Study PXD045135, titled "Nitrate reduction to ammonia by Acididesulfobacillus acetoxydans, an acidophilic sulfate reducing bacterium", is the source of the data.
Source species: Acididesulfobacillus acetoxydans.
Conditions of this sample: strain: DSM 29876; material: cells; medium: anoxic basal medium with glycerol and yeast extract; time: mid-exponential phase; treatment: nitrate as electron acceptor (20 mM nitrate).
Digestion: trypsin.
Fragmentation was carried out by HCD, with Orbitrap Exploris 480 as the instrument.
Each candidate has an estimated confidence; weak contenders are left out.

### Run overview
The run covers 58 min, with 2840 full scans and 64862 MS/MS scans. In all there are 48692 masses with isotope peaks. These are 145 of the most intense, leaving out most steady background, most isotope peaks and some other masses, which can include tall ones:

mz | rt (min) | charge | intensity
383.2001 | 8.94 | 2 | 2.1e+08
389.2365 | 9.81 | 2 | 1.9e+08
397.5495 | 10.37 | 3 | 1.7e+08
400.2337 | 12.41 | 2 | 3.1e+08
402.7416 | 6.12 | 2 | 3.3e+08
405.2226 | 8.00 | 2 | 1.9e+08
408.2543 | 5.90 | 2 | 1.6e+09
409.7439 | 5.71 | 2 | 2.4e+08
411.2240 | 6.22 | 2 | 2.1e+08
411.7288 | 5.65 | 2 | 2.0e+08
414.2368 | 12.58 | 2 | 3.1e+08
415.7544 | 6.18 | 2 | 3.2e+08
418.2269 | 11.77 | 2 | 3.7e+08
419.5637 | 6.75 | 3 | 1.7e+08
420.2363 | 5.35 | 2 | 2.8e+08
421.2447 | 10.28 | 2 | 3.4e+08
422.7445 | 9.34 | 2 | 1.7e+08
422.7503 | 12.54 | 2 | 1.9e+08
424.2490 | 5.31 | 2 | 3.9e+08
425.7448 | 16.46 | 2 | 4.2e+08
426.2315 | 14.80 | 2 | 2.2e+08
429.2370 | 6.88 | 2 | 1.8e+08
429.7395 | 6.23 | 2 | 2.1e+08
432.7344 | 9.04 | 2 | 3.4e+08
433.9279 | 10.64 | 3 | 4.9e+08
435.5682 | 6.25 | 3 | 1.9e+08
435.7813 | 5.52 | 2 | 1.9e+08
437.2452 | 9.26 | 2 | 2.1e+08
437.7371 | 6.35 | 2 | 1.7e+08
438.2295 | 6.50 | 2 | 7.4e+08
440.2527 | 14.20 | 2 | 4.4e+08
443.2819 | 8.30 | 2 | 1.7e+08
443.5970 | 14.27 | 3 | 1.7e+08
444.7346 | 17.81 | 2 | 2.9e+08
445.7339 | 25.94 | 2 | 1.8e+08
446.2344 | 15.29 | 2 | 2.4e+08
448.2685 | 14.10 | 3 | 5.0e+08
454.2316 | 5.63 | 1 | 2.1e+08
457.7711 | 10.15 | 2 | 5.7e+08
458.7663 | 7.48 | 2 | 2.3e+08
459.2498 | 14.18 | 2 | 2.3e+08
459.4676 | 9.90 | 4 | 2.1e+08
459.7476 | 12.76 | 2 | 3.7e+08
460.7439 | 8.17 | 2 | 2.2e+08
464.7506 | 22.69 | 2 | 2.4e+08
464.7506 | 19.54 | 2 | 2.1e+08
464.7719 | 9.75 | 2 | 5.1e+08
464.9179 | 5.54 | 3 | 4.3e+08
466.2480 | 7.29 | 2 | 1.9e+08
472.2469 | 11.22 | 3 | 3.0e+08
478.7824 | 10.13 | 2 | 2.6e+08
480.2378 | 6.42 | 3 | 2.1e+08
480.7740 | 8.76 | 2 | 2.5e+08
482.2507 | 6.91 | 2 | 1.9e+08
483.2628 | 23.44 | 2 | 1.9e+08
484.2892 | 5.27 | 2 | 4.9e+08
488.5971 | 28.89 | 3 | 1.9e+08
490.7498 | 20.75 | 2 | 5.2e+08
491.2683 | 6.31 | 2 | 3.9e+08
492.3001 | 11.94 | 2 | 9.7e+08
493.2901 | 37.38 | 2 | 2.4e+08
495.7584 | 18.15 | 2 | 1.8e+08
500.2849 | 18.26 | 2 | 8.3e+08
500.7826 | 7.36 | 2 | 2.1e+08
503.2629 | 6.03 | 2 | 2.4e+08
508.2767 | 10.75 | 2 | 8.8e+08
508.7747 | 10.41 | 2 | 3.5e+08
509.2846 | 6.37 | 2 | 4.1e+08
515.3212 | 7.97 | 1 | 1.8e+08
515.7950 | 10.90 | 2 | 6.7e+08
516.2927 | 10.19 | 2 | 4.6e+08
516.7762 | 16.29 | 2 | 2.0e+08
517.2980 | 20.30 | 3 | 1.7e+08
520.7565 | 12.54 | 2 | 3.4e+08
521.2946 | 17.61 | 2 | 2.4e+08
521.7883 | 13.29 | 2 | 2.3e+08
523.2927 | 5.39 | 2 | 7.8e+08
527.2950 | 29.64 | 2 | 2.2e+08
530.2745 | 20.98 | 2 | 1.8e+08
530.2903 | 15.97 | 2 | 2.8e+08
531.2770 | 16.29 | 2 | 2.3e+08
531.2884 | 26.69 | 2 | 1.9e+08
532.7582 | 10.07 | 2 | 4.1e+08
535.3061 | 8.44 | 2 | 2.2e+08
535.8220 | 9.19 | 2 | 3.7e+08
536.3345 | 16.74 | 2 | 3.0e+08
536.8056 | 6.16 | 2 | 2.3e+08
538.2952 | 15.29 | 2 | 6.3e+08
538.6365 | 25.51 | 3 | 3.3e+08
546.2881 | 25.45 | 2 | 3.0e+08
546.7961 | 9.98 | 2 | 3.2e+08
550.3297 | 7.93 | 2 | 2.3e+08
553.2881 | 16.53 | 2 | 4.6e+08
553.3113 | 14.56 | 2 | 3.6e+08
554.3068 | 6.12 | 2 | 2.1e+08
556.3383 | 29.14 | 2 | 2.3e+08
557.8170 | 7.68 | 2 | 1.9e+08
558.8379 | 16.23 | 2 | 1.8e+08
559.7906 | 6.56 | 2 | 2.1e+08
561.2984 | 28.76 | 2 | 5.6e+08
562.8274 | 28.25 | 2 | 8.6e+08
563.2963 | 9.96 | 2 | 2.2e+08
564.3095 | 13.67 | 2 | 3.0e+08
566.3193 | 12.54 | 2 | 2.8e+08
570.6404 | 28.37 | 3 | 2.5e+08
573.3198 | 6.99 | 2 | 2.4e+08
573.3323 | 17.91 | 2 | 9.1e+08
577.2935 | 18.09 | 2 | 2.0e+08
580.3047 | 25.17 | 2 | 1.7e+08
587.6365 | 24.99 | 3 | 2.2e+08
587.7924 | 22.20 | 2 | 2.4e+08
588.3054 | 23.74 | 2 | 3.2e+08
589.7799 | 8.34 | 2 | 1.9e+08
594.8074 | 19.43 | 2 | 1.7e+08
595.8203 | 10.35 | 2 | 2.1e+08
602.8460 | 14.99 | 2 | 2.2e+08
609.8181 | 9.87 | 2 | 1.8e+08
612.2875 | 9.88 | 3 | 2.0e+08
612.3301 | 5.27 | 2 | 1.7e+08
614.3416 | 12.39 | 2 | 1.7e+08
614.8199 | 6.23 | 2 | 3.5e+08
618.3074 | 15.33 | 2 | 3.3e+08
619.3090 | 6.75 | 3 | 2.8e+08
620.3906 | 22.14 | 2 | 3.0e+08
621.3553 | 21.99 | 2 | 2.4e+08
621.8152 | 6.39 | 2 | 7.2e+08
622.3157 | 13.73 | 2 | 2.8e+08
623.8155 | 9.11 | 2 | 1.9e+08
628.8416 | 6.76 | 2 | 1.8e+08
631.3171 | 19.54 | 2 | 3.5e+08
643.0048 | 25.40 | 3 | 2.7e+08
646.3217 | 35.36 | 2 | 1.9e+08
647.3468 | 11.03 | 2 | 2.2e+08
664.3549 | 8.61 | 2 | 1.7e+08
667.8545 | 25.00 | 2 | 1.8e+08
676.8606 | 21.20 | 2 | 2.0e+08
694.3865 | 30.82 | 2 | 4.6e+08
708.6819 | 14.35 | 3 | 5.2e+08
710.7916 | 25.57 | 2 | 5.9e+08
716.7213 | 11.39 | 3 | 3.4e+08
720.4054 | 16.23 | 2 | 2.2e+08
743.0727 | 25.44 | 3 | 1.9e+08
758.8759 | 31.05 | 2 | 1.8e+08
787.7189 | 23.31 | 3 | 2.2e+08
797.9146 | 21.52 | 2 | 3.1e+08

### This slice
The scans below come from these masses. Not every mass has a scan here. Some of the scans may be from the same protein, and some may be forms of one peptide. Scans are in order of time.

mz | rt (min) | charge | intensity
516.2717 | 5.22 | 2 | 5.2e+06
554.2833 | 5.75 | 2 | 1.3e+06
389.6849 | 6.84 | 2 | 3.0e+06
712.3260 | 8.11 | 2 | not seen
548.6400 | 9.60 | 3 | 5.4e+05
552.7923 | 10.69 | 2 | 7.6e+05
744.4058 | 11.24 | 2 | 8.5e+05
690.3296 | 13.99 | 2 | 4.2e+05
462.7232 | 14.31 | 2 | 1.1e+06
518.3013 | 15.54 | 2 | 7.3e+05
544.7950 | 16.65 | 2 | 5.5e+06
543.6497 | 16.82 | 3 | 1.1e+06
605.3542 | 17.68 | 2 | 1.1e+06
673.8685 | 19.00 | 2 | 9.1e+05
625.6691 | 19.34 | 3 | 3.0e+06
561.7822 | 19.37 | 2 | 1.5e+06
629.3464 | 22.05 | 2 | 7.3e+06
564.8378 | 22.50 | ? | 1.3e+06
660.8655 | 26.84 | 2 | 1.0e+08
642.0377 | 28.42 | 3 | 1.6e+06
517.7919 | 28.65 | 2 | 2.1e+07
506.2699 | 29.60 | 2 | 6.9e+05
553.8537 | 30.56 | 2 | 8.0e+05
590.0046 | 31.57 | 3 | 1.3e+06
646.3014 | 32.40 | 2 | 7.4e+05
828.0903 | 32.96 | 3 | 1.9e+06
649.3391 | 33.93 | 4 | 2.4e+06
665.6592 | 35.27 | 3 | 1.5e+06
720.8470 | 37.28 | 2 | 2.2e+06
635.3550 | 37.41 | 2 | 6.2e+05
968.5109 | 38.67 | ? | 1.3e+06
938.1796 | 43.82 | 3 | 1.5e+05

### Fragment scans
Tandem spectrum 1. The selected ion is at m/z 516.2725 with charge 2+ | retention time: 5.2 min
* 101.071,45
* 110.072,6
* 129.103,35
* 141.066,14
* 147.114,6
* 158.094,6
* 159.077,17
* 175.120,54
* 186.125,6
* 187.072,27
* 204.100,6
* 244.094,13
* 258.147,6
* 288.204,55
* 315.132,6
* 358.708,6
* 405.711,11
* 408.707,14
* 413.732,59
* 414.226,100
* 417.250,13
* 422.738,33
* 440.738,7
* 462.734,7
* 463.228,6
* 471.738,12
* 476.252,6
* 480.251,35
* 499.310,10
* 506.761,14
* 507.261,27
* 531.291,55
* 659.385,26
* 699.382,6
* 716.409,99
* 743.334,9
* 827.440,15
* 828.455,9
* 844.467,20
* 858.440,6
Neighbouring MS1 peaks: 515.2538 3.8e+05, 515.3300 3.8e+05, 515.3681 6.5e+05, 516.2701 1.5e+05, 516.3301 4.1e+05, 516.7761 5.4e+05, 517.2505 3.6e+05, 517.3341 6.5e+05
Candidates, best first:
1) ADQGKNEIR with an M+1 precursor: 0.99
Annotated peaks:
imm Q 101.071
y1-NH3 158.094
a2 159.077
y1 175.120
int(GK) 186.125
b2 187.072
int(DQ) 244.094
y2 288.204
b3 315.132
y6++ 358.708
y7-H2O++ 413.732
y7-NH3++ 414.226
y3 417.250
y7++ 422.738
y8-NH3++ 471.738
y8++ 480.251
p-H2O++ 506.761
p-NH3++ 507.261
y4 531.291
y5 659.385
y6-NH3 699.382
y6 716.409
b7 743.334
y7-NH3 827.440
y7 844.467

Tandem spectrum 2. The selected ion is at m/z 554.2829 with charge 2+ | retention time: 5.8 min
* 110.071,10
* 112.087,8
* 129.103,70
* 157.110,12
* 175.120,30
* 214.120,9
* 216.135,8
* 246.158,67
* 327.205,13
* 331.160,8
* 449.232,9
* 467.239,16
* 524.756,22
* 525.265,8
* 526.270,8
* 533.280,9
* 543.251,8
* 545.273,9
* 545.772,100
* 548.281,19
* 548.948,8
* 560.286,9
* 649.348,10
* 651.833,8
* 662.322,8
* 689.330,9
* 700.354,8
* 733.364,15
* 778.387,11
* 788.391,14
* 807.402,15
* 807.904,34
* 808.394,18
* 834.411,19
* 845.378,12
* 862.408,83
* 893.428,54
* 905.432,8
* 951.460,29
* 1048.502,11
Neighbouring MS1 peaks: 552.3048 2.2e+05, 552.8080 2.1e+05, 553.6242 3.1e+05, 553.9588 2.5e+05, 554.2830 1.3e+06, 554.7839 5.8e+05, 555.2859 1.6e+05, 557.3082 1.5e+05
Candidates, best first:
1) RYVENAEAR: 0.99
Annotated peaks:
imm R-NH3 112.087
y1-H2O 157.110
y1 175.120
y2 246.158
y5-NH3 543.251
p-H2O++ 545.273
p-NH3++ 545.772
b4 548.281
y5 560.286
b5 662.322
y6 689.330
b6 733.364
y7 788.391
a7 834.411
b7-NH3 845.378
b7 862.408
y8 951.460

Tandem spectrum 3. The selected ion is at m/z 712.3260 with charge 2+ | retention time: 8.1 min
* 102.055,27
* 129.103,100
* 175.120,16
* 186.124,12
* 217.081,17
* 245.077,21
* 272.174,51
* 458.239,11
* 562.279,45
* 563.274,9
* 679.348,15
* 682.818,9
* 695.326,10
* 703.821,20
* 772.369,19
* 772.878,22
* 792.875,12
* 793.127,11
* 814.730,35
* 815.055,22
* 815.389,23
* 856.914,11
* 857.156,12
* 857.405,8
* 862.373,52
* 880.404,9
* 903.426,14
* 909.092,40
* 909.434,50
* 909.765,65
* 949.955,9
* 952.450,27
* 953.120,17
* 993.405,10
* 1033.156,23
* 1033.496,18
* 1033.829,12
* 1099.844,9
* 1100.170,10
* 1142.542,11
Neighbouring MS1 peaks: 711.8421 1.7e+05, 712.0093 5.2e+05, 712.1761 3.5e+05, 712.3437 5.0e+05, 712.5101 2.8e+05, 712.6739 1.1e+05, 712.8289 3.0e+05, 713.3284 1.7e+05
Candidates, best first:
1) FREEGQDMGQAR: 0.90
Annotated peaks:
imm E 102.055
y1 175.120
y5 562.279
p-NH3++ 703.821
b7 862.373
b8 993.405

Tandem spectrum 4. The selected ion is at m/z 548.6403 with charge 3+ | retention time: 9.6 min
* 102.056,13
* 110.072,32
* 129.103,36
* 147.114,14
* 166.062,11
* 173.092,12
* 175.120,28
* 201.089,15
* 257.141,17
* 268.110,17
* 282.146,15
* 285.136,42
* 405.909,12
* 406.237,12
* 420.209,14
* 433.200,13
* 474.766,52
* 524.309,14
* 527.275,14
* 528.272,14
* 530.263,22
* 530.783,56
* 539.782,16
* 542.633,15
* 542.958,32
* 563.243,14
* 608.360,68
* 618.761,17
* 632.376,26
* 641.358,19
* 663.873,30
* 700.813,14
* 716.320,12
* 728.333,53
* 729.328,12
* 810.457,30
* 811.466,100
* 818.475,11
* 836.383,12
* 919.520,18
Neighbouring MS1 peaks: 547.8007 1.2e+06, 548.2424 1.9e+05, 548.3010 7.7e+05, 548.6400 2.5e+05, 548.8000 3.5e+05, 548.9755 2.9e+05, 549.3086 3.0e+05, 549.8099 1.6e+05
Candidates, best first:
1) EAVEPAKTSVSELKR: 0.99
Annotated peaks:
a1 102.056
a2 173.092
y1 175.120
b2 201.089
b3-H2O 282.146
y9++ 524.309
p-H2O+++ 542.633
p-NH3+++ 542.958
y11++ 608.360
y5 632.376
y12-H2O++ 663.873
y7 818.475
y8 919.520

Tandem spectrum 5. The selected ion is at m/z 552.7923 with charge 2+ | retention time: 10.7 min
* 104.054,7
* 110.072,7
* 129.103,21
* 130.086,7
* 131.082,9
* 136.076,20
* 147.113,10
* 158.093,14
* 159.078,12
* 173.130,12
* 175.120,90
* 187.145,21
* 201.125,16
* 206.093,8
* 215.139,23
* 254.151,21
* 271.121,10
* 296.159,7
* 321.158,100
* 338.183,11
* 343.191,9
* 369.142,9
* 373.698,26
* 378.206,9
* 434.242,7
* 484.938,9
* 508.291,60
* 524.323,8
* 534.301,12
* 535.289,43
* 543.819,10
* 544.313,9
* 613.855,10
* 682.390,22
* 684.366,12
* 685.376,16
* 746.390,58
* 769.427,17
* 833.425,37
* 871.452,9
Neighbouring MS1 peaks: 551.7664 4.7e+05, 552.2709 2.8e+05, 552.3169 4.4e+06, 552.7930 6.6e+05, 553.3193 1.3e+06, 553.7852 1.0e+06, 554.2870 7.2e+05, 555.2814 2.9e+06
Candidates, best first:
1) ASISPQM[Oxidation]LNK: 0.90
Annotated peaks:
imm M 104.054
y1-H2O 129.103
y1-NH3 130.086
a2 131.082
y1 147.113
b2 159.078
b3-H2O 254.151
y6++ 373.698
y6-CH4SO 682.390
y6 746.390
y7-CH4SO 769.427
y7 833.425

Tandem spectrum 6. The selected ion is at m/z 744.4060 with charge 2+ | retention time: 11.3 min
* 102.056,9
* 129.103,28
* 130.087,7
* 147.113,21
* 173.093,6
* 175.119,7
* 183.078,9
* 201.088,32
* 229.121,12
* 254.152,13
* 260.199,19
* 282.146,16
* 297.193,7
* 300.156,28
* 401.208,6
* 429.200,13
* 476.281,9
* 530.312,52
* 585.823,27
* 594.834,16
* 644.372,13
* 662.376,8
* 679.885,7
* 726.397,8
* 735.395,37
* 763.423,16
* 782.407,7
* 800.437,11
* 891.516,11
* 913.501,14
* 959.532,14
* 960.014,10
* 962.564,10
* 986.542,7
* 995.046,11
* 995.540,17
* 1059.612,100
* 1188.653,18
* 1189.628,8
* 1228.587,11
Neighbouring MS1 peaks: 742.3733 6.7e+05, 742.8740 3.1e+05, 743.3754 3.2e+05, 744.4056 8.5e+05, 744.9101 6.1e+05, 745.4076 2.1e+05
Against scan 4, this peptide measures about 156.10 Da lighter. The peaks in common include that scan's b2. Moved by the same mass, divided by the ion's charge: that scan's y5 to 476.281 (y4 here), y7 to 662.376 (y6 here), y8 to 763.423 (y7 here), y11++ to 530.312 (y10++ here).
Candidates, best first:
1) EAVEPAKTSVSELK: 0.99
Annotated peaks:
a1 102.056
y1-H2O 129.103
y1-NH3 130.087
y1 147.113
a2 173.093
b2-H2O 183.078
b2 201.088
int(VE) 229.121
y2 260.199
b3-H2O 282.146
int(PAK) 297.193
b3 300.156
a4 401.208
b4 429.200
y4 476.281
y10++ 530.312
y11-H2O++ 585.823
y11++ 594.834
y12++ 644.372
y6 662.376
y13++ 679.885
p-H2O++ 735.395
y7 763.423
y8 891.516
y9 962.564
y10 1059.612
y11 1188.653

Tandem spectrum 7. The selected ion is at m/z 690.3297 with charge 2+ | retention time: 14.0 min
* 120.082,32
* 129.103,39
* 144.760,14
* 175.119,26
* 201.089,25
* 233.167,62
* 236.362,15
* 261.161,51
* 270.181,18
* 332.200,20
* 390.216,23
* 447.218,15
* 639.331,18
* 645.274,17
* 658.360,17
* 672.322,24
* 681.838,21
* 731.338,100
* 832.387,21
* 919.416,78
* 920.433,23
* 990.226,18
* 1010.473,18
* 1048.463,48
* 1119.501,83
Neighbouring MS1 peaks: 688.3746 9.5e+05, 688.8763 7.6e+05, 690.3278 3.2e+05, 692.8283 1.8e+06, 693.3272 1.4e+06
Candidates, best first:
1) LFAESTPEDSQR: 0.99
Annotated peaks:
imm F 120.082
y1 175.119
int(AE) 201.089
a2 233.167
b2 261.161
b3 332.200
y3 390.216
y6 731.338
y7 832.387
y8 919.416
y9 1048.463
y10 1119.501

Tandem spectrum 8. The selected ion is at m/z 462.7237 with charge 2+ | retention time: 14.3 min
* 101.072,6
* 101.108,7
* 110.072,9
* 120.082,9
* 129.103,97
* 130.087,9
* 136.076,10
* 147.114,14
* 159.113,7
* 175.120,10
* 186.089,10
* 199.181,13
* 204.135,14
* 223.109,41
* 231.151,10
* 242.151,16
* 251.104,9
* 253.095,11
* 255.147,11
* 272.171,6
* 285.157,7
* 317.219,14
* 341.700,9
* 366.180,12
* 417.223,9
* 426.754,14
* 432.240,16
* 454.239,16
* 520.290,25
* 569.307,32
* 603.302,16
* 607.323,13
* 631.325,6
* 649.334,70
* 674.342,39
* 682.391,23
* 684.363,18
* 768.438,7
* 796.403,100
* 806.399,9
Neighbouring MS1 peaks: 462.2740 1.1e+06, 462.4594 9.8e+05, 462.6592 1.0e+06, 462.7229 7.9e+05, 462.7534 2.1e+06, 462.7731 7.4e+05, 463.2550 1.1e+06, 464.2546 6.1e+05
Candidates, best first:
1) SYAWQNR: 0.98
Annotated peaks:
imm Q 101.072
imm Y 136.076
y1 175.120
a2 223.109
b2 251.104
y3 417.223
y4 603.302
y5 674.342
Likely co-fragmented peptide: AGLLHDIGK [z=2] - y1 147.114, y2 204.135, b3 242.151, y3 317.219, y5 569.307, b6 607.323, y6 682.391

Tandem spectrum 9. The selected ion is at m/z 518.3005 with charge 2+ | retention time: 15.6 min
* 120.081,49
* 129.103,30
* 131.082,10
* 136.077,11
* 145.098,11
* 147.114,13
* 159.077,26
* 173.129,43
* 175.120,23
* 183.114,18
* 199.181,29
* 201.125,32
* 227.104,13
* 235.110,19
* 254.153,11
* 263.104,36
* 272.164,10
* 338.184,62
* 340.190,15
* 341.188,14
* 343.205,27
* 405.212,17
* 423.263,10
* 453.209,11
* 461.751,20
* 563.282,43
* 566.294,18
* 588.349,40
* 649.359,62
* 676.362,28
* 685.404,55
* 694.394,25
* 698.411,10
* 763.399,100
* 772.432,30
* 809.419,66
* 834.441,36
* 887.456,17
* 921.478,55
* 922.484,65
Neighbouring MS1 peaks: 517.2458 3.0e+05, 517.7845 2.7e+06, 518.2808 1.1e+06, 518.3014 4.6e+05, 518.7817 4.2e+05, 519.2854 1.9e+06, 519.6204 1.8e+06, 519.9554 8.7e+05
Candidates, best first:
1) ILDKLDYR: 0.99
Annotated peaks:
imm Y 136.077
y1 175.120
a2 199.181
y2 338.184
y6++ 405.212
y3 453.209
y7++ 461.751
y4 566.294
y5 694.394
b6 698.411
y6 809.419
Likely co-fragmented peptide: FDSPASAAIR [z=2] - b2 263.104, y6 588.349, y7 685.404, y8 772.432, y9 887.456

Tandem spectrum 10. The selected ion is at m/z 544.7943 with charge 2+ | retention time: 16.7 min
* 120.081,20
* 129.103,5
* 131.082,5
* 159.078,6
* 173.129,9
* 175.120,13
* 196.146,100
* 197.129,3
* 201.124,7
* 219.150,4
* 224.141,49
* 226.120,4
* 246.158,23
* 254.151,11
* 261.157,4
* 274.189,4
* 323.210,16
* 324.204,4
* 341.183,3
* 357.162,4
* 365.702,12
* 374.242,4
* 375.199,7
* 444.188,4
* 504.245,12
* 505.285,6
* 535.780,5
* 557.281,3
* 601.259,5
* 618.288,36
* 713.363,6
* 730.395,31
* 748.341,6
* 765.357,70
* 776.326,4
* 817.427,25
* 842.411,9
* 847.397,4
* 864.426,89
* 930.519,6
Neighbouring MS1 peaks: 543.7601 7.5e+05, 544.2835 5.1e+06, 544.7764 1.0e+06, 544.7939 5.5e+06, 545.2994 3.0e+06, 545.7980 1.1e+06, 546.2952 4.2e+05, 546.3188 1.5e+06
Compared with scan 5, this peptide measures about 16.00 Da lighter. Shared peaks include that scan's b2. Moved by the same mass, divided by the ion's charge: that scan's y6 to 730.395, y6++ to 365.702, y7 to 817.427.
Candidates, best first:
1) ASISPQMLNK: 0.99
Annotated peaks:
y1-H2O 129.103
a2 131.082
b2 159.078
b3-H2O 254.151
y2 261.157
b4-H2O 341.183
y6++ 365.702
y3 374.242
y4 505.285
y6-NH3 713.363
y6 730.395
y7 817.427
y8 930.519

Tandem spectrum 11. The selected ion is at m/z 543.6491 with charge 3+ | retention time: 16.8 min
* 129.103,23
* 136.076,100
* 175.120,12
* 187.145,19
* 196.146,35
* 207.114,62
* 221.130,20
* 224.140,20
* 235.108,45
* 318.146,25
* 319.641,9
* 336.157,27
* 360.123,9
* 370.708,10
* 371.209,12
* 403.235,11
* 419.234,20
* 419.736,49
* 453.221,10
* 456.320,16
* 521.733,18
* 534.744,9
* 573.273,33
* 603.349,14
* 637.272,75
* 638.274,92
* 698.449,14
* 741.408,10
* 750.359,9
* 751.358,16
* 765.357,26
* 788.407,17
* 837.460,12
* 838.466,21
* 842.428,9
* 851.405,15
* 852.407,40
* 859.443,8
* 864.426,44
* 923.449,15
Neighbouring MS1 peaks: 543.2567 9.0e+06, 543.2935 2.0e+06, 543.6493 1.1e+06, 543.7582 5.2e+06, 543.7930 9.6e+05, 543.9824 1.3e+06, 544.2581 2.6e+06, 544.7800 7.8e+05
Candidates, best first:
1) KTVNTAGSTALEPLVK: 0.60
Annotated peaks:
y1-H2O 129.103
y4 456.320
y6 698.449
b9-H2O 842.428

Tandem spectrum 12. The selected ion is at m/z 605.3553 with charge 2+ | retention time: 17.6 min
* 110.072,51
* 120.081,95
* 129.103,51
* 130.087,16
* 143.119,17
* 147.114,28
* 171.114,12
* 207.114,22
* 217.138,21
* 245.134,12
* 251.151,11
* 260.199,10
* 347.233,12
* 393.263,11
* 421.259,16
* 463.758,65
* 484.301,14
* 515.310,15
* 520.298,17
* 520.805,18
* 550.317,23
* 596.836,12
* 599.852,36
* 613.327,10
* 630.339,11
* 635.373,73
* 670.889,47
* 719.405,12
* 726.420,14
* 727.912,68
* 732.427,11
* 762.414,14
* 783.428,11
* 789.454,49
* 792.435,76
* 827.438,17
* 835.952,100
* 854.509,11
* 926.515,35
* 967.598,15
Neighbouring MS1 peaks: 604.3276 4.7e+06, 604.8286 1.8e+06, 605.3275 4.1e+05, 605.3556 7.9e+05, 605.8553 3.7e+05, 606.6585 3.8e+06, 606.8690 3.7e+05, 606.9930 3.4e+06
Candidates, best first:
1) GLLHGNLGTSLK: 0.99
Annotated peaks:
imm H 110.072
y1-H2O 129.103
y1-NH3 130.087
a2 143.119
y1 147.114
b2 171.114
y2 260.199
y3 347.233
a4 393.263
b4 421.259
y9++ 463.758
y10++ 520.298
y10++ isotope 520.805
p-NH3++ 596.836
y7 732.427
y8 789.454
y9 926.515

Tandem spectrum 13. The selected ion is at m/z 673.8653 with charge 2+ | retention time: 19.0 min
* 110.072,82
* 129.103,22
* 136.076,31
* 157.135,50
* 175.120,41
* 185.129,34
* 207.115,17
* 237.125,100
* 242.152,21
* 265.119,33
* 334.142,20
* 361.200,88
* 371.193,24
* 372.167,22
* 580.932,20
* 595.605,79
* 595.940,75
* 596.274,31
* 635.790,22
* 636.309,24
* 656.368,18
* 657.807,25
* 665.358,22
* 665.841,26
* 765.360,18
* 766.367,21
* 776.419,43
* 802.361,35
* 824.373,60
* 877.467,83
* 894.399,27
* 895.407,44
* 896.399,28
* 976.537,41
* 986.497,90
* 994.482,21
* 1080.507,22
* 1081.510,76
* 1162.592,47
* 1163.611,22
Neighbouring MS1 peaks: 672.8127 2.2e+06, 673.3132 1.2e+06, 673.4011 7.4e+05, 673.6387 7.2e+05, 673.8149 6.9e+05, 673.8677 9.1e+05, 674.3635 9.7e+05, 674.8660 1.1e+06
Candidates, best first:
1) ALGEVTGDSAVLSK: 0.90
Annotated peaks:
y1-H2O 129.103
a2 157.135
b2 185.129
b3 242.152
b4 371.193
p-NH3++ 665.358
y8 776.419
y9 877.467
y10 976.537
y12 1162.592

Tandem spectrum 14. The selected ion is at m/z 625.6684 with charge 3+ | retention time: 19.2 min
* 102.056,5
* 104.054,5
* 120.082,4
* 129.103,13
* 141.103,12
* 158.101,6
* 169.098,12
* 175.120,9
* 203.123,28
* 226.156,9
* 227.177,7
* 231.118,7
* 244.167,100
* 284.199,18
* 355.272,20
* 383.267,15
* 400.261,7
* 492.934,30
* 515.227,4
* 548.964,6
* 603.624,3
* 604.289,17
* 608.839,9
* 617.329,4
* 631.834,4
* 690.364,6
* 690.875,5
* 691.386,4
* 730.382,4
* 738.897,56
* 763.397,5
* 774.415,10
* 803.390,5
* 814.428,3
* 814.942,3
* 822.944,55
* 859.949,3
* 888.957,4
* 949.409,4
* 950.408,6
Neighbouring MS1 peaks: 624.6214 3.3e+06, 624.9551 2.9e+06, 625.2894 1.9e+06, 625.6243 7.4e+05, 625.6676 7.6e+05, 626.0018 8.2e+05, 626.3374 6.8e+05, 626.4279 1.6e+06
Candidates, best first:
1) MVPAPYSEAKEDLIRR: 0.90
Annotated peaks:
imm E 102.056
imm M 104.054
y1 175.120
a2 203.123
b2 231.118
y14+++ 548.964
y10++ 608.839
y11++ 690.364
y12-NH3++ 730.382
y12++ 738.897
y13++ 774.415
y14-NH3++ 814.428
y14++ 822.944

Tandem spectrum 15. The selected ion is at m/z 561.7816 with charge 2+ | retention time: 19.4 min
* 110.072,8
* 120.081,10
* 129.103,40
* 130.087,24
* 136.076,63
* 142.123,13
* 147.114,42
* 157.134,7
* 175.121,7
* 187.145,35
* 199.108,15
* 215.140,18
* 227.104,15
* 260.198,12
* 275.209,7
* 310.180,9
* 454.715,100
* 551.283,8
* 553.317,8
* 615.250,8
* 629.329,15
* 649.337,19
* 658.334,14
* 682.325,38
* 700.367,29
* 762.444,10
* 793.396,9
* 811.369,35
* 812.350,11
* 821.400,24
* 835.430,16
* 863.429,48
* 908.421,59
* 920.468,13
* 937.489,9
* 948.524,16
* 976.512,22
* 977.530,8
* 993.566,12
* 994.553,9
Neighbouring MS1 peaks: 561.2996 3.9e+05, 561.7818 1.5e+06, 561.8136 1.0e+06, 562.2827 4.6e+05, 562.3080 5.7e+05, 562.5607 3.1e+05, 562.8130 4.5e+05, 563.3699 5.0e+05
Candidates, best first:
1) LTPEMEQFK: 0.99
Annotated peaks:
imm F 120.081
y1-H2O 129.103
y1-NH3 130.087
y1 147.114
a2 187.145
int(TP) 199.108
b2 215.140
int(PE) 227.104
y7++ 454.715
y4 551.283
int(PEMEQ) 615.250
y5 682.325
y6 811.369
b7-NH3 812.350
y7 908.421
Likely co-fragmented peptide: LREAGMYVIGMGEKK [z=3] - y2 275.209, y6 649.337, b6 658.334, b7 821.400, b8 920.468

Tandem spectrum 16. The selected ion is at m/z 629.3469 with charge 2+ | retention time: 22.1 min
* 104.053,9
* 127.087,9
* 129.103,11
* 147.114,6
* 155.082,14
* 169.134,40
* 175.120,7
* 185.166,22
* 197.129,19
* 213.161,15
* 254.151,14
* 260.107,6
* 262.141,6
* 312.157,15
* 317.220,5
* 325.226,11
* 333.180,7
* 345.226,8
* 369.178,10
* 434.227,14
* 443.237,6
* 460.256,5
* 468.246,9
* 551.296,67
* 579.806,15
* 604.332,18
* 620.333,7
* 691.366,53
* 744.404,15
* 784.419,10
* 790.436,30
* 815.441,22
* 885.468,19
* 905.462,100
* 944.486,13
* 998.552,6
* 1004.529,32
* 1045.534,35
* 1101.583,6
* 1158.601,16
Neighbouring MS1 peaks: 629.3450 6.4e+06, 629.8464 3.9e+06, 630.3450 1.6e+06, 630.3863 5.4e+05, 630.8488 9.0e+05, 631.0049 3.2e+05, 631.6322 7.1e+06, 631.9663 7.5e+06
Candidates, best first:
1) VGPVDVSGLTADK: 0.90
Annotated peaks:
int(GP-CO) 127.087
a2 129.103
y1 147.114
int(GP) 155.082
int(PV-CO) 169.134
int(PV) 197.129
b3 254.151
y2 262.141
int(PVD) 312.157
y3 333.180
int(GPVD) 369.178
y4 434.227
b5 468.246
y11++ 551.296
y12++ 579.806
y6 604.332
p-H2O++ 620.333
y7 691.366
y8 790.436
y9 905.462
y10 1004.529
y11 1101.583
y12 1158.601

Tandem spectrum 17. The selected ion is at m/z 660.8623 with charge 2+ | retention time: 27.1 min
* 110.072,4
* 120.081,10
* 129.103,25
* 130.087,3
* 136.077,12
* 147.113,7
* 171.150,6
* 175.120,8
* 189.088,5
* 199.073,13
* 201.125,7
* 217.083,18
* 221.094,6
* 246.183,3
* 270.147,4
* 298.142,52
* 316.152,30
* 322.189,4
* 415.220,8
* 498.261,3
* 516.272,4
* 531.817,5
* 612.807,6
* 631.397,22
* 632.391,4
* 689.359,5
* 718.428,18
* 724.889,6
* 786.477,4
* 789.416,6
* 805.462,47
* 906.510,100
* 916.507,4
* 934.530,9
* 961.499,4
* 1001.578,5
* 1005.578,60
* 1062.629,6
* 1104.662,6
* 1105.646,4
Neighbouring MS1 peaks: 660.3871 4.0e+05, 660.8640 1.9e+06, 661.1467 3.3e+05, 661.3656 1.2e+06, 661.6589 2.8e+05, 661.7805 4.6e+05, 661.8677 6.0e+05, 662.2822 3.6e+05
Candidates, best first:
1) DTVVTSSPVLFR: 0.99
Annotated peaks:
imm F 120.081
y1 175.120
a2 189.088
b2-H2O 199.073
int(TV) 201.125
b2 217.083
b3-H2O 298.142
b3 316.152
y2 322.189
b4 415.220
b5-H2O 498.261
b5 516.272
y5 631.397
y6 718.428
y7 805.462
y8 906.510
y9 1005.578

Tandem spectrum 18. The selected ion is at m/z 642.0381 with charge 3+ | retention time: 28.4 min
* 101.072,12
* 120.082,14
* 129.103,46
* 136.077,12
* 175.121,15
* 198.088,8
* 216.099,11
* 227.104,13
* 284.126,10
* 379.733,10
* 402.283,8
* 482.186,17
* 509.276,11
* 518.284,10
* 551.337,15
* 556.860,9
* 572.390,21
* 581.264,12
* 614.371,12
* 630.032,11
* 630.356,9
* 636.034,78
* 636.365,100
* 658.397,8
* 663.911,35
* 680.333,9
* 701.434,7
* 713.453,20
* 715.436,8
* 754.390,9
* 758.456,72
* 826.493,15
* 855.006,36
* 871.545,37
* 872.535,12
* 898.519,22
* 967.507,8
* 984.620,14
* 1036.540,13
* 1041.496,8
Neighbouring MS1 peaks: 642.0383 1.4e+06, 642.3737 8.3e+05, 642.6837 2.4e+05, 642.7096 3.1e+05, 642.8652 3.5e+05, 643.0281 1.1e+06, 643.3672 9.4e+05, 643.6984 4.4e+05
Candidates, best first:
1) QSGPEVVDKLLGEGLVKR: 0.99
Annotated peaks:
a1 101.072
y1 175.121
b2-H2O 198.088
b2 216.099
int(PE) 227.104
int(GPE) 284.126
y7++ 379.733
y3 402.283
b5-NH3 482.186
b10-H2O++ 518.284
y10++ 556.860
y5 572.390
b6-NH3 581.264
y11++ 614.371
p-H2O+++ 636.034
p-NH3+++ 636.365
y12++ 663.911
b7-NH3 680.333
y6 701.434
y13++ 713.453
y7 758.456
y15++ 826.493
y16++ 855.006
y8 871.545
y17++ 898.519
y9 984.620
b10-NH3 1036.540

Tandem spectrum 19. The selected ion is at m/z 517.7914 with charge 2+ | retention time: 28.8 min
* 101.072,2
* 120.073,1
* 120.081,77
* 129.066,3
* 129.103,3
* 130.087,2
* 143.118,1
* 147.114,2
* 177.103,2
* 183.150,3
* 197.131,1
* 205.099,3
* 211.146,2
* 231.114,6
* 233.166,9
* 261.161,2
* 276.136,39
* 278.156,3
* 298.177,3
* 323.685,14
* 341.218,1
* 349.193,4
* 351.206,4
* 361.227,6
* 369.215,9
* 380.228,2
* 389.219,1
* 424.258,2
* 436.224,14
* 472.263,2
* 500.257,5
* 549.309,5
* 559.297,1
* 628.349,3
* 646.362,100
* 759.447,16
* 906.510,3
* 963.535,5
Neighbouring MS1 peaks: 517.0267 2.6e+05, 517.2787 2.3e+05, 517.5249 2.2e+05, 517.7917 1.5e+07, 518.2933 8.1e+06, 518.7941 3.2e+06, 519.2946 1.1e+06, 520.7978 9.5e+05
Candidates, best first:
1) AGFLPISAMK: 0.99
Annotated peaks:
a2 101.072
imm F 120.081
b2 129.066
y1-H2O 129.103
y1-NH3 130.087
y1 147.114
int(GF-CO) 177.103
int(LP-CO) 183.150
int(GF) 205.099
int(LP) 211.146
int(FL-CO) 233.166
int(FL) 261.161
b3 276.136
y2 278.156
int(PIS) 298.177
y6++ 323.685
y3 349.193
a4 361.227
int(PISA) 369.215
y7++ 380.228
b4 389.219
y4 436.224
int(PISAM) 500.257
y5 549.309
y6-H2O 628.349
y6 646.362
y7 759.447
y8 906.510
y9 963.535

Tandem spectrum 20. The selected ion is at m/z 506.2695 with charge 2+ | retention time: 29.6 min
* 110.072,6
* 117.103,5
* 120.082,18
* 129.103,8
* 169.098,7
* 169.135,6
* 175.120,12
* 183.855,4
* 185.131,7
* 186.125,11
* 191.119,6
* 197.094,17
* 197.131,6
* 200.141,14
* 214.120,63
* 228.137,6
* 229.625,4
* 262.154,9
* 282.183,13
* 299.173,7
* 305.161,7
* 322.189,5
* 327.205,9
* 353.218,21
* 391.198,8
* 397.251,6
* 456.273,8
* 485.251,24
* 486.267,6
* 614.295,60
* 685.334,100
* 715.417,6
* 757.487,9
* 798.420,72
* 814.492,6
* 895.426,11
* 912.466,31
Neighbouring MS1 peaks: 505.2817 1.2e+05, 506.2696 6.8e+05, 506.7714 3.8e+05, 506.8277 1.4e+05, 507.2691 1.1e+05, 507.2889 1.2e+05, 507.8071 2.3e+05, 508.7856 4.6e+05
Candidates, best first:
1) VNLAEYFR: 0.99
Annotated peaks:
imm F 120.082
y1 175.120
int(LA) 185.131
a2 186.125
b2-NH3 197.094
int(NL-CO) 200.141
b2 214.120
int(NL) 228.137
int(NLA) 299.173
y2-NH3 305.161
y2 322.189
b3 327.205
y6-NH3++ 391.198
y3 485.251
y4 614.295
y5 685.334
y6 798.420
y7 912.466

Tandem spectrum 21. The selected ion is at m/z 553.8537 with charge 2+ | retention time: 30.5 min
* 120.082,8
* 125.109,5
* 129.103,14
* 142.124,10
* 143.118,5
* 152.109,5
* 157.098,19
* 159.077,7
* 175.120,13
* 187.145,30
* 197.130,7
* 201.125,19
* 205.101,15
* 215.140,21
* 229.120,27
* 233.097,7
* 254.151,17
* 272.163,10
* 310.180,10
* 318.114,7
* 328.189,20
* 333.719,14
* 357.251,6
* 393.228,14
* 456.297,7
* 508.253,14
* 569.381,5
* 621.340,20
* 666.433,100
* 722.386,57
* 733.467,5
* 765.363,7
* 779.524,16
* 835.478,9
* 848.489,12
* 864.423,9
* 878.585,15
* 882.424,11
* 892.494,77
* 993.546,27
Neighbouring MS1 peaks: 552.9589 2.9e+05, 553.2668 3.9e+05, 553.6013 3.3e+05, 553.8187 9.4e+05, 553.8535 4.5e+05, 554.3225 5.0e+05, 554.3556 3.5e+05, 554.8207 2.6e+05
Candidates, best first:
1) EVVLPLAPLR: 0.99
Annotated peaks:
y1 175.120
a2 201.125
b2 229.120
b3-H2O 310.180
b3 328.189
y6++ 333.719
y4 456.297
y5 569.381
y6 666.433
y7 779.524
y8 878.585

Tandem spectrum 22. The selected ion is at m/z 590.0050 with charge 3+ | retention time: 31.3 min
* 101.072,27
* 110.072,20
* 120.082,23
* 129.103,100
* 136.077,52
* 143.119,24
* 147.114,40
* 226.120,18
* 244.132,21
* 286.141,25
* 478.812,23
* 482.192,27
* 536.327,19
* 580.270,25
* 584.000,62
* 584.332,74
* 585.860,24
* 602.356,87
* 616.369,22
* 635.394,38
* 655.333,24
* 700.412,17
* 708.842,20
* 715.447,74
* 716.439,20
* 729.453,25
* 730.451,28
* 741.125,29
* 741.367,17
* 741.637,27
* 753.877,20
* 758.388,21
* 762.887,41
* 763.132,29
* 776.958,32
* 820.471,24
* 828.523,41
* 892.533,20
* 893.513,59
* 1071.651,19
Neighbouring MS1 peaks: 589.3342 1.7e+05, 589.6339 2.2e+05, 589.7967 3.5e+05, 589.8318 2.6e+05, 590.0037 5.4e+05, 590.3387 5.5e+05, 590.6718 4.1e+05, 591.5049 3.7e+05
Relative to scan 18, the neutral mass is about 156.10 Da lighter. Shifted by that mass, divided by the ion's charge: scan 18's y7 to 602.356 (y6 here), y8 to 715.447 (y7 here), y9 to 828.523 (y8 here), y10++ to 478.812 (y9++ here), y11++ to 536.327 (y10++ here).
Candidates, best first:
1) QSGPEVVDKLLGEGLVK: 0.99
Annotated peaks:
a1 101.072
y1-H2O 129.103
y1 147.114
int(DK) 244.132
y9++ 478.812
b5-NH3 482.192
y10++ 536.327
b6-H2O 580.270
p-H2O+++ 584.000
p-NH3+++ 584.332
y11++ 585.860
y6 602.356
y12++ 635.394
y7 715.447
y15++ 776.958
y16++ 820.471
y8 828.523
y10 1071.651

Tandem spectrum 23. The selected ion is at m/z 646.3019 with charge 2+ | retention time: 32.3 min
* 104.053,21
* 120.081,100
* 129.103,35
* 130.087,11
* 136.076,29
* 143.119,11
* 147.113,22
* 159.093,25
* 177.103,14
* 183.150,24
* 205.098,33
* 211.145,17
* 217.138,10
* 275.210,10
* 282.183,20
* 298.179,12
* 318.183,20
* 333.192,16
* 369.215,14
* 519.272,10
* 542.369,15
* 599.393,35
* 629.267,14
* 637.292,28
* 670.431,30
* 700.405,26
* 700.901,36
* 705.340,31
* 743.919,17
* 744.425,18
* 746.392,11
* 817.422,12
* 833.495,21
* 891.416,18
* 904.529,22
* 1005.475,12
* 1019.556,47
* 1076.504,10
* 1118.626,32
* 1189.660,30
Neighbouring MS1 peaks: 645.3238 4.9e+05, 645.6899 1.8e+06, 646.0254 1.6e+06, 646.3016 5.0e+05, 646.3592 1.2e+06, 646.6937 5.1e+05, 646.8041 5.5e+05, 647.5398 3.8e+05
Candidates, best first:
1) QSANWGEWWK: 0.99
Annotated peaks:
y1-H2O 129.103
y1-NH3 130.087
y1 147.113
imm W 159.093
y2 333.192
y3 519.272
p-H2O++ 637.292
y5 705.340
y6 891.416
y7 1005.475
y8 1076.504

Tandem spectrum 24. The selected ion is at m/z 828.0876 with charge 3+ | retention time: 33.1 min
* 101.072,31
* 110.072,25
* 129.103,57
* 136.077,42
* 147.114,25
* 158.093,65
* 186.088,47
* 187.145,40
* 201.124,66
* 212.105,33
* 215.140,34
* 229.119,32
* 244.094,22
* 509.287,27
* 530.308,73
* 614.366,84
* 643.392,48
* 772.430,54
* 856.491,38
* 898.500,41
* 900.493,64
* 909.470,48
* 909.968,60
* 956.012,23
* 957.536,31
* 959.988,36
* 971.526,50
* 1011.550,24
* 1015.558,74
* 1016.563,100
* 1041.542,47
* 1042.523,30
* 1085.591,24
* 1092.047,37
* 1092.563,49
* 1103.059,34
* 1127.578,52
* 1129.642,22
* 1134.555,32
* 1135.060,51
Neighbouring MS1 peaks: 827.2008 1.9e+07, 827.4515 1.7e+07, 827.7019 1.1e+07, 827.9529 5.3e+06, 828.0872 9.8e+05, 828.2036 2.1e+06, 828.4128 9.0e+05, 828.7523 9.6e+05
Candidates, best first:
1) LTPEM[Oxidation]EQFKYEVAQEIGIANR: 0.90
Annotated peaks:
imm Q 101.072
imm Y 136.077
y1-NH3 158.093
a2 187.145
b2 215.140
y5 530.308
y6 643.392
y7 772.430
y8 900.493
y9 971.526
y19++ 1134.555
y19++ isotope 1135.060

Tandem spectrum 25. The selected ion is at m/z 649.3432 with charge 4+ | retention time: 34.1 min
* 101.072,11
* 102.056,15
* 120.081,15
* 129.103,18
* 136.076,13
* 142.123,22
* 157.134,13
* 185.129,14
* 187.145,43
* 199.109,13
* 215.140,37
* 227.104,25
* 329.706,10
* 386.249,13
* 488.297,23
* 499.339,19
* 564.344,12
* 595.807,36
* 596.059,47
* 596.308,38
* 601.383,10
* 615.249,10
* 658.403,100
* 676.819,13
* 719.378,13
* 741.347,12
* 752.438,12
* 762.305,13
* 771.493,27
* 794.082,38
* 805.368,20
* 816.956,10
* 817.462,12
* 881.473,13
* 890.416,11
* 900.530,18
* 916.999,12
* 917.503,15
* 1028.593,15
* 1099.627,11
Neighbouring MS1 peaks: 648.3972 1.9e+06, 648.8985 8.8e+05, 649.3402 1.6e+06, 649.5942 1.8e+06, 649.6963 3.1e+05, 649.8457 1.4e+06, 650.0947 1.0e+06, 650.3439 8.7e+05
Candidates, best first:
1) LTPEMEQFKYEVAQEIGIANRK: 0.90
Annotated peaks:
imm Q 101.072
imm E 102.056
imm F 120.081
y1-H2O 129.103
imm Y 136.076
int(IA-CO) 157.134
int(IA) 185.129
a2 187.145
int(TP) 199.109
b2 215.140
int(PE) 227.104
y6++ 329.706
y7++ 386.249
y4 488.297
y20++++ 595.807
y20++++ isotope 596.059
y20++++ 2nd isotope 596.308
y5 601.383
int(PEMEQ) 615.249
y6 658.403
y7 771.493
y20+++ 794.082
y8 900.530
y9 1028.593
y10 1099.627

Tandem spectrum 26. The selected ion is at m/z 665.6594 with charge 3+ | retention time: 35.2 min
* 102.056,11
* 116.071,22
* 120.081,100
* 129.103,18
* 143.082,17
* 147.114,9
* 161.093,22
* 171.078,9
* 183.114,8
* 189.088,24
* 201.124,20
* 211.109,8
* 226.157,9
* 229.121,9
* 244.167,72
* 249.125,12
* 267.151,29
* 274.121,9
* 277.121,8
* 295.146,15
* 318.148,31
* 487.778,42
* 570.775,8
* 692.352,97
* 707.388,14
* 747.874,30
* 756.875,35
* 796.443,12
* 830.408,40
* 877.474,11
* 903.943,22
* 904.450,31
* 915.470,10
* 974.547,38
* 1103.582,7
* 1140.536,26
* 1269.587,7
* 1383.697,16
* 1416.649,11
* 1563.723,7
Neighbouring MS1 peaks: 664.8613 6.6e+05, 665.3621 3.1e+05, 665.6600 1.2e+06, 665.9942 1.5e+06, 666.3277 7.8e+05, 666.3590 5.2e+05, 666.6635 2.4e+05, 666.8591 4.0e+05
Candidates, best first:
1) STFFEPEELWREAEPK: 0.90
Annotated peaks:
imm E 102.056
imm F 120.081
y1-H2O 129.103
y1 147.114
a2 161.093
b2-H2O 171.078
b2 189.088
y2-H2O 226.157
y2 244.167
int(TF) 249.125
int(FF-CO) 267.151
int(FE) 277.121
int(FF) 295.146
b3-H2O 318.148
y11++ 692.352
y12-H2O++ 747.874
y12++ 756.875
y13++ 830.408
y14++ 903.943
y14++ isotope 904.450
y7 915.470
y11 1383.697

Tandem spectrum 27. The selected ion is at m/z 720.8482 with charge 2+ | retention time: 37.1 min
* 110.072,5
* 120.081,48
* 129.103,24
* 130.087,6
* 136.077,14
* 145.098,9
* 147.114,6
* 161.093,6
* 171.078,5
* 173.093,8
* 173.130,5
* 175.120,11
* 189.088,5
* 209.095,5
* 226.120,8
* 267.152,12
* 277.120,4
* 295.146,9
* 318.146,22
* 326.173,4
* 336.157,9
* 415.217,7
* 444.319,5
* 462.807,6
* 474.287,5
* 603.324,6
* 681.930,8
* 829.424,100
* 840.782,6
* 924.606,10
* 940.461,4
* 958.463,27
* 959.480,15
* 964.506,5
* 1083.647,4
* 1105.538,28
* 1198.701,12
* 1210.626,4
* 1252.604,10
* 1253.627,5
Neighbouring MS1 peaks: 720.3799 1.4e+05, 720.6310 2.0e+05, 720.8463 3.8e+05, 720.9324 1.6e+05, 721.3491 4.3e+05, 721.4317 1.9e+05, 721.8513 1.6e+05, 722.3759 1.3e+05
Against scan 26, this peptide measures about 554.27 Da lighter. Shared peaks include that scan's b2. Moved by the same mass, divided by the ion's charge: scan 26's y11 to 829.424 (y6 here), y11++ to 415.217 (y6++ here).
Candidates, best first:
1) STFFEPEELWR: 0.99
Annotated peaks:
imm F 120.081
a2 161.093
b2-H2O 171.078
y1 175.120
b2 189.088
int(FF-CO) 267.152
int(FE) 277.120
int(FF) 295.146
b3-H2O 318.146
b3 336.157
y6++ 415.217
y3 474.287
y4 603.324
y6 829.424
y7-H2O 940.461
y7 958.463
y8 1105.538
y9 1252.604

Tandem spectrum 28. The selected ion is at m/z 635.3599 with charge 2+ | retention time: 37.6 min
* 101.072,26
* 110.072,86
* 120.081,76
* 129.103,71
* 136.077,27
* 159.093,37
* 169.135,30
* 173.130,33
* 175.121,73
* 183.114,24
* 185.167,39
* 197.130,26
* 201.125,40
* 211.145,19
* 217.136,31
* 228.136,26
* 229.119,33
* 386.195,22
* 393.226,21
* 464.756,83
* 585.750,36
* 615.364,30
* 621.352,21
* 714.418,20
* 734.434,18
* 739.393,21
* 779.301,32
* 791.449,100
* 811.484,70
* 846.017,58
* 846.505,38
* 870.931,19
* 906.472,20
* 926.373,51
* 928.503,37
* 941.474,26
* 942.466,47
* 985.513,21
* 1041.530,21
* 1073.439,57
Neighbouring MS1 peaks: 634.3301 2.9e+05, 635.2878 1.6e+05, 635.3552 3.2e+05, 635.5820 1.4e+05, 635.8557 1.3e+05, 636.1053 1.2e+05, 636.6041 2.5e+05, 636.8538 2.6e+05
Candidates, best first:
1) DILHGIIDFAR: 0.90
Annotated peaks:
imm H 110.072
imm F 120.081
y1 175.121
a2 201.125
b2 229.119
y3 393.226
y8++ 464.756
y6 734.434
y7 791.449
y8 928.503

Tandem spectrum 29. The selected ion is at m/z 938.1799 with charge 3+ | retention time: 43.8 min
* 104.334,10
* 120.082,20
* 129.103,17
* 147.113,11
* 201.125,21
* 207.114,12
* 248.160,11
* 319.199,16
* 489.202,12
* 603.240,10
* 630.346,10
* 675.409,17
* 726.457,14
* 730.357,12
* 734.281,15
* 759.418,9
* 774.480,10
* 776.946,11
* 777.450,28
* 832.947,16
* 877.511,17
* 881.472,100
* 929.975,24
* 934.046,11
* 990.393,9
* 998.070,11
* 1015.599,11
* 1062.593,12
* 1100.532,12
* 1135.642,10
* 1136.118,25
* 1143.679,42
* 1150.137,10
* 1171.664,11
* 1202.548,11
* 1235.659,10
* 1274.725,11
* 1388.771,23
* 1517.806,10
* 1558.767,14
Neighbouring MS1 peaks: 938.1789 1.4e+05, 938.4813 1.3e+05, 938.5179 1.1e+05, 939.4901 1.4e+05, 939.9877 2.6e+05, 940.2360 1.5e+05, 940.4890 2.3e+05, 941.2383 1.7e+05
Candidates, best first:
1) AAAEQAFQ[Deamidated]ELSIPIPGEEYLRLPLR: 0.35
2) AAAEQAFQELSIPIPGEEYLRLPLR with an M+1 precursor: 0.35
Annotated peaks for the leading candidate:
imm F 120.082
y13++ 776.946
y17++ 998.070
y18++ 1062.593
y19++ 1136.118
y20++ 1171.664
y21++ 1235.659

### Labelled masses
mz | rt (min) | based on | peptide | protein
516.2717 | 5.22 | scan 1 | ADQGKNEIR with an M+1 precursor | Small acid-soluble spore protein, alpha/beta-type, conserved site (A0A8S0X0S5)
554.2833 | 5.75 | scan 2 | RYVENAEAR | EXLDI protein (A0A8S0WWL7)
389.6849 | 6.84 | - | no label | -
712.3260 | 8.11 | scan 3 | FREEGQDMGQAR | addA
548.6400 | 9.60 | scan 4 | EAVEPAKTSVSELKR | addA
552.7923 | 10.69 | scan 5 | ASISPQM[Oxidation]LNK | minE
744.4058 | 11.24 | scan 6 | EAVEPAKTSVSELK | addA
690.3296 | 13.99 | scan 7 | LFAESTPEDSQR | addA
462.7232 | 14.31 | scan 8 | SYAWQNR | Bacterial regulatory proteins, tetR family (A0A8S0XA95)
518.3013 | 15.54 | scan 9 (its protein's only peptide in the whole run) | ILDKLDYR | LD-carboxypeptidase A, C-terminal domain protein (A0A8S0XBZ5) (rests on one peptide)
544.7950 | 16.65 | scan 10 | ASISPQMLNK | minE
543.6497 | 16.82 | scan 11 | KTVNTAGSTALEPLVK (uncertain) | Phosphate-binding protein (A0A8S0VW57), if the peptide is right
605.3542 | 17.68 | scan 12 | GLLHGNLGTSLK | Glutathione transport system permease protein GsiC (A0A8S0Y2P4)
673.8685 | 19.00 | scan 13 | ALGEVTGDSAVLSK | addA
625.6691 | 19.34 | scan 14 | MVPAPYSEAKEDLIRR | Metal-sensitive transcriptional repressor (A0A8S0VX91)
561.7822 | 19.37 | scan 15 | LTPEMEQFK | Small acid-soluble spore protein, alpha/beta-type, conserved site (A0A8S0X0S5)
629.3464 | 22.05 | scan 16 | VGPVDVSGLTADK | YbbR protein (A0A8S0X3T2)
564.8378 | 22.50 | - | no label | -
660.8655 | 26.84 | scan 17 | DTVVTSSPVLFR | YbbR protein (A0A8S0X3T2)
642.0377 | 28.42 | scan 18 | QSGPEVVDKLLGEGLVKR | Aldolase-type TIM barrel (A0A8S0W5L8)
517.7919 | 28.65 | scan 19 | AGFLPISAMK | Phosphate-binding protein (A0A8S0VW57)
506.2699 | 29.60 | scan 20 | VNLAEYFR | Bacterial regulatory proteins, tetR family (A0A8S0XA95)
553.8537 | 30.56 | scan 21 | EVVLPLAPLR | addA
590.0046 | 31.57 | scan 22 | QSGPEVVDKLLGEGLVK | Aldolase-type TIM barrel (A0A8S0W5L8)
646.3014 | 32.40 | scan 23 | QSANWGEWWK | EXLDI protein (A0A8S0WWL7)
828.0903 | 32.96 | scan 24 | LTPEM[Oxidation]EQFKYEVAQEIGIANR | Small acid-soluble spore protein, alpha/beta-type, conserved site (A0A8S0X0S5)
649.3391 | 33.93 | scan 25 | LTPEMEQFKYEVAQEIGIANRK | Small acid-soluble spore protein, alpha/beta-type, conserved site (A0A8S0X0S5)
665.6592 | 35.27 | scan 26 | STFFEPEELWREAEPK | Aldolase-type TIM barrel (A0A8S0W5L8)
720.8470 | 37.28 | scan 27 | STFFEPEELWR | Aldolase-type TIM barrel (A0A8S0W5L8)
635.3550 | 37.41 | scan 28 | DILHGIIDFAR | Aldolase-type TIM barrel (A0A8S0W5L8)
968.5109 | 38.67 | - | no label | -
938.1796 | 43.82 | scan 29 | AAAEQAFQ[Deamidated]ELSIPIPGEEYLRLPLR (only a guess) | Bacterial regulatory proteins, tetR family (A0A8S0XA95), if the peptide is right

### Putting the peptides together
- Scans 1, 15, 24 and 25: 4 peptides of Small acid-soluble spore protein, alpha/beta-type, conserved site (DEACI_0850, A0A8S0X0S5). These scans cover residues 2-32 of its 42 residues.
- Scans 2 and 23: 2 peptides of EXLDI protein (DEACI_1024, A0A8S0WWL7). These scans cover residues 37-45 and 125-134 of its 207 residues.
- Scans 3, 4, 6, 7, 13 and 21: 6 peptides of ATP-dependent helicase/nuclease subunit A (addA, A0A8S0XXK1). These scans cover residues 79-90, 884-895, 1080-1093, 1226-1240 and 1478-1487 of its 1493 residues.
- Scans 8 and 20: 2 peptides of Bacterial regulatory proteins, tetR family (DEACI_0232, A0A8S0XA95). These scans cover residues 126-140 of its 215 residues. Scan 29 may belong here too.
- Scans 16 and 17: 2 peptides of YbbR protein (DEACI_1003, A0A8S0X3T2). These scans cover residues 179-190 and 273-285 of its 409 residues.
- Scans 18, 22, 26, 27 and 28: 5 peptides of Aldolase-type TIM barrel (DEACI_4111, A0A8S0W5L8). These scans cover residues 54-69, 161-171 and 289-306 of its 319 residues.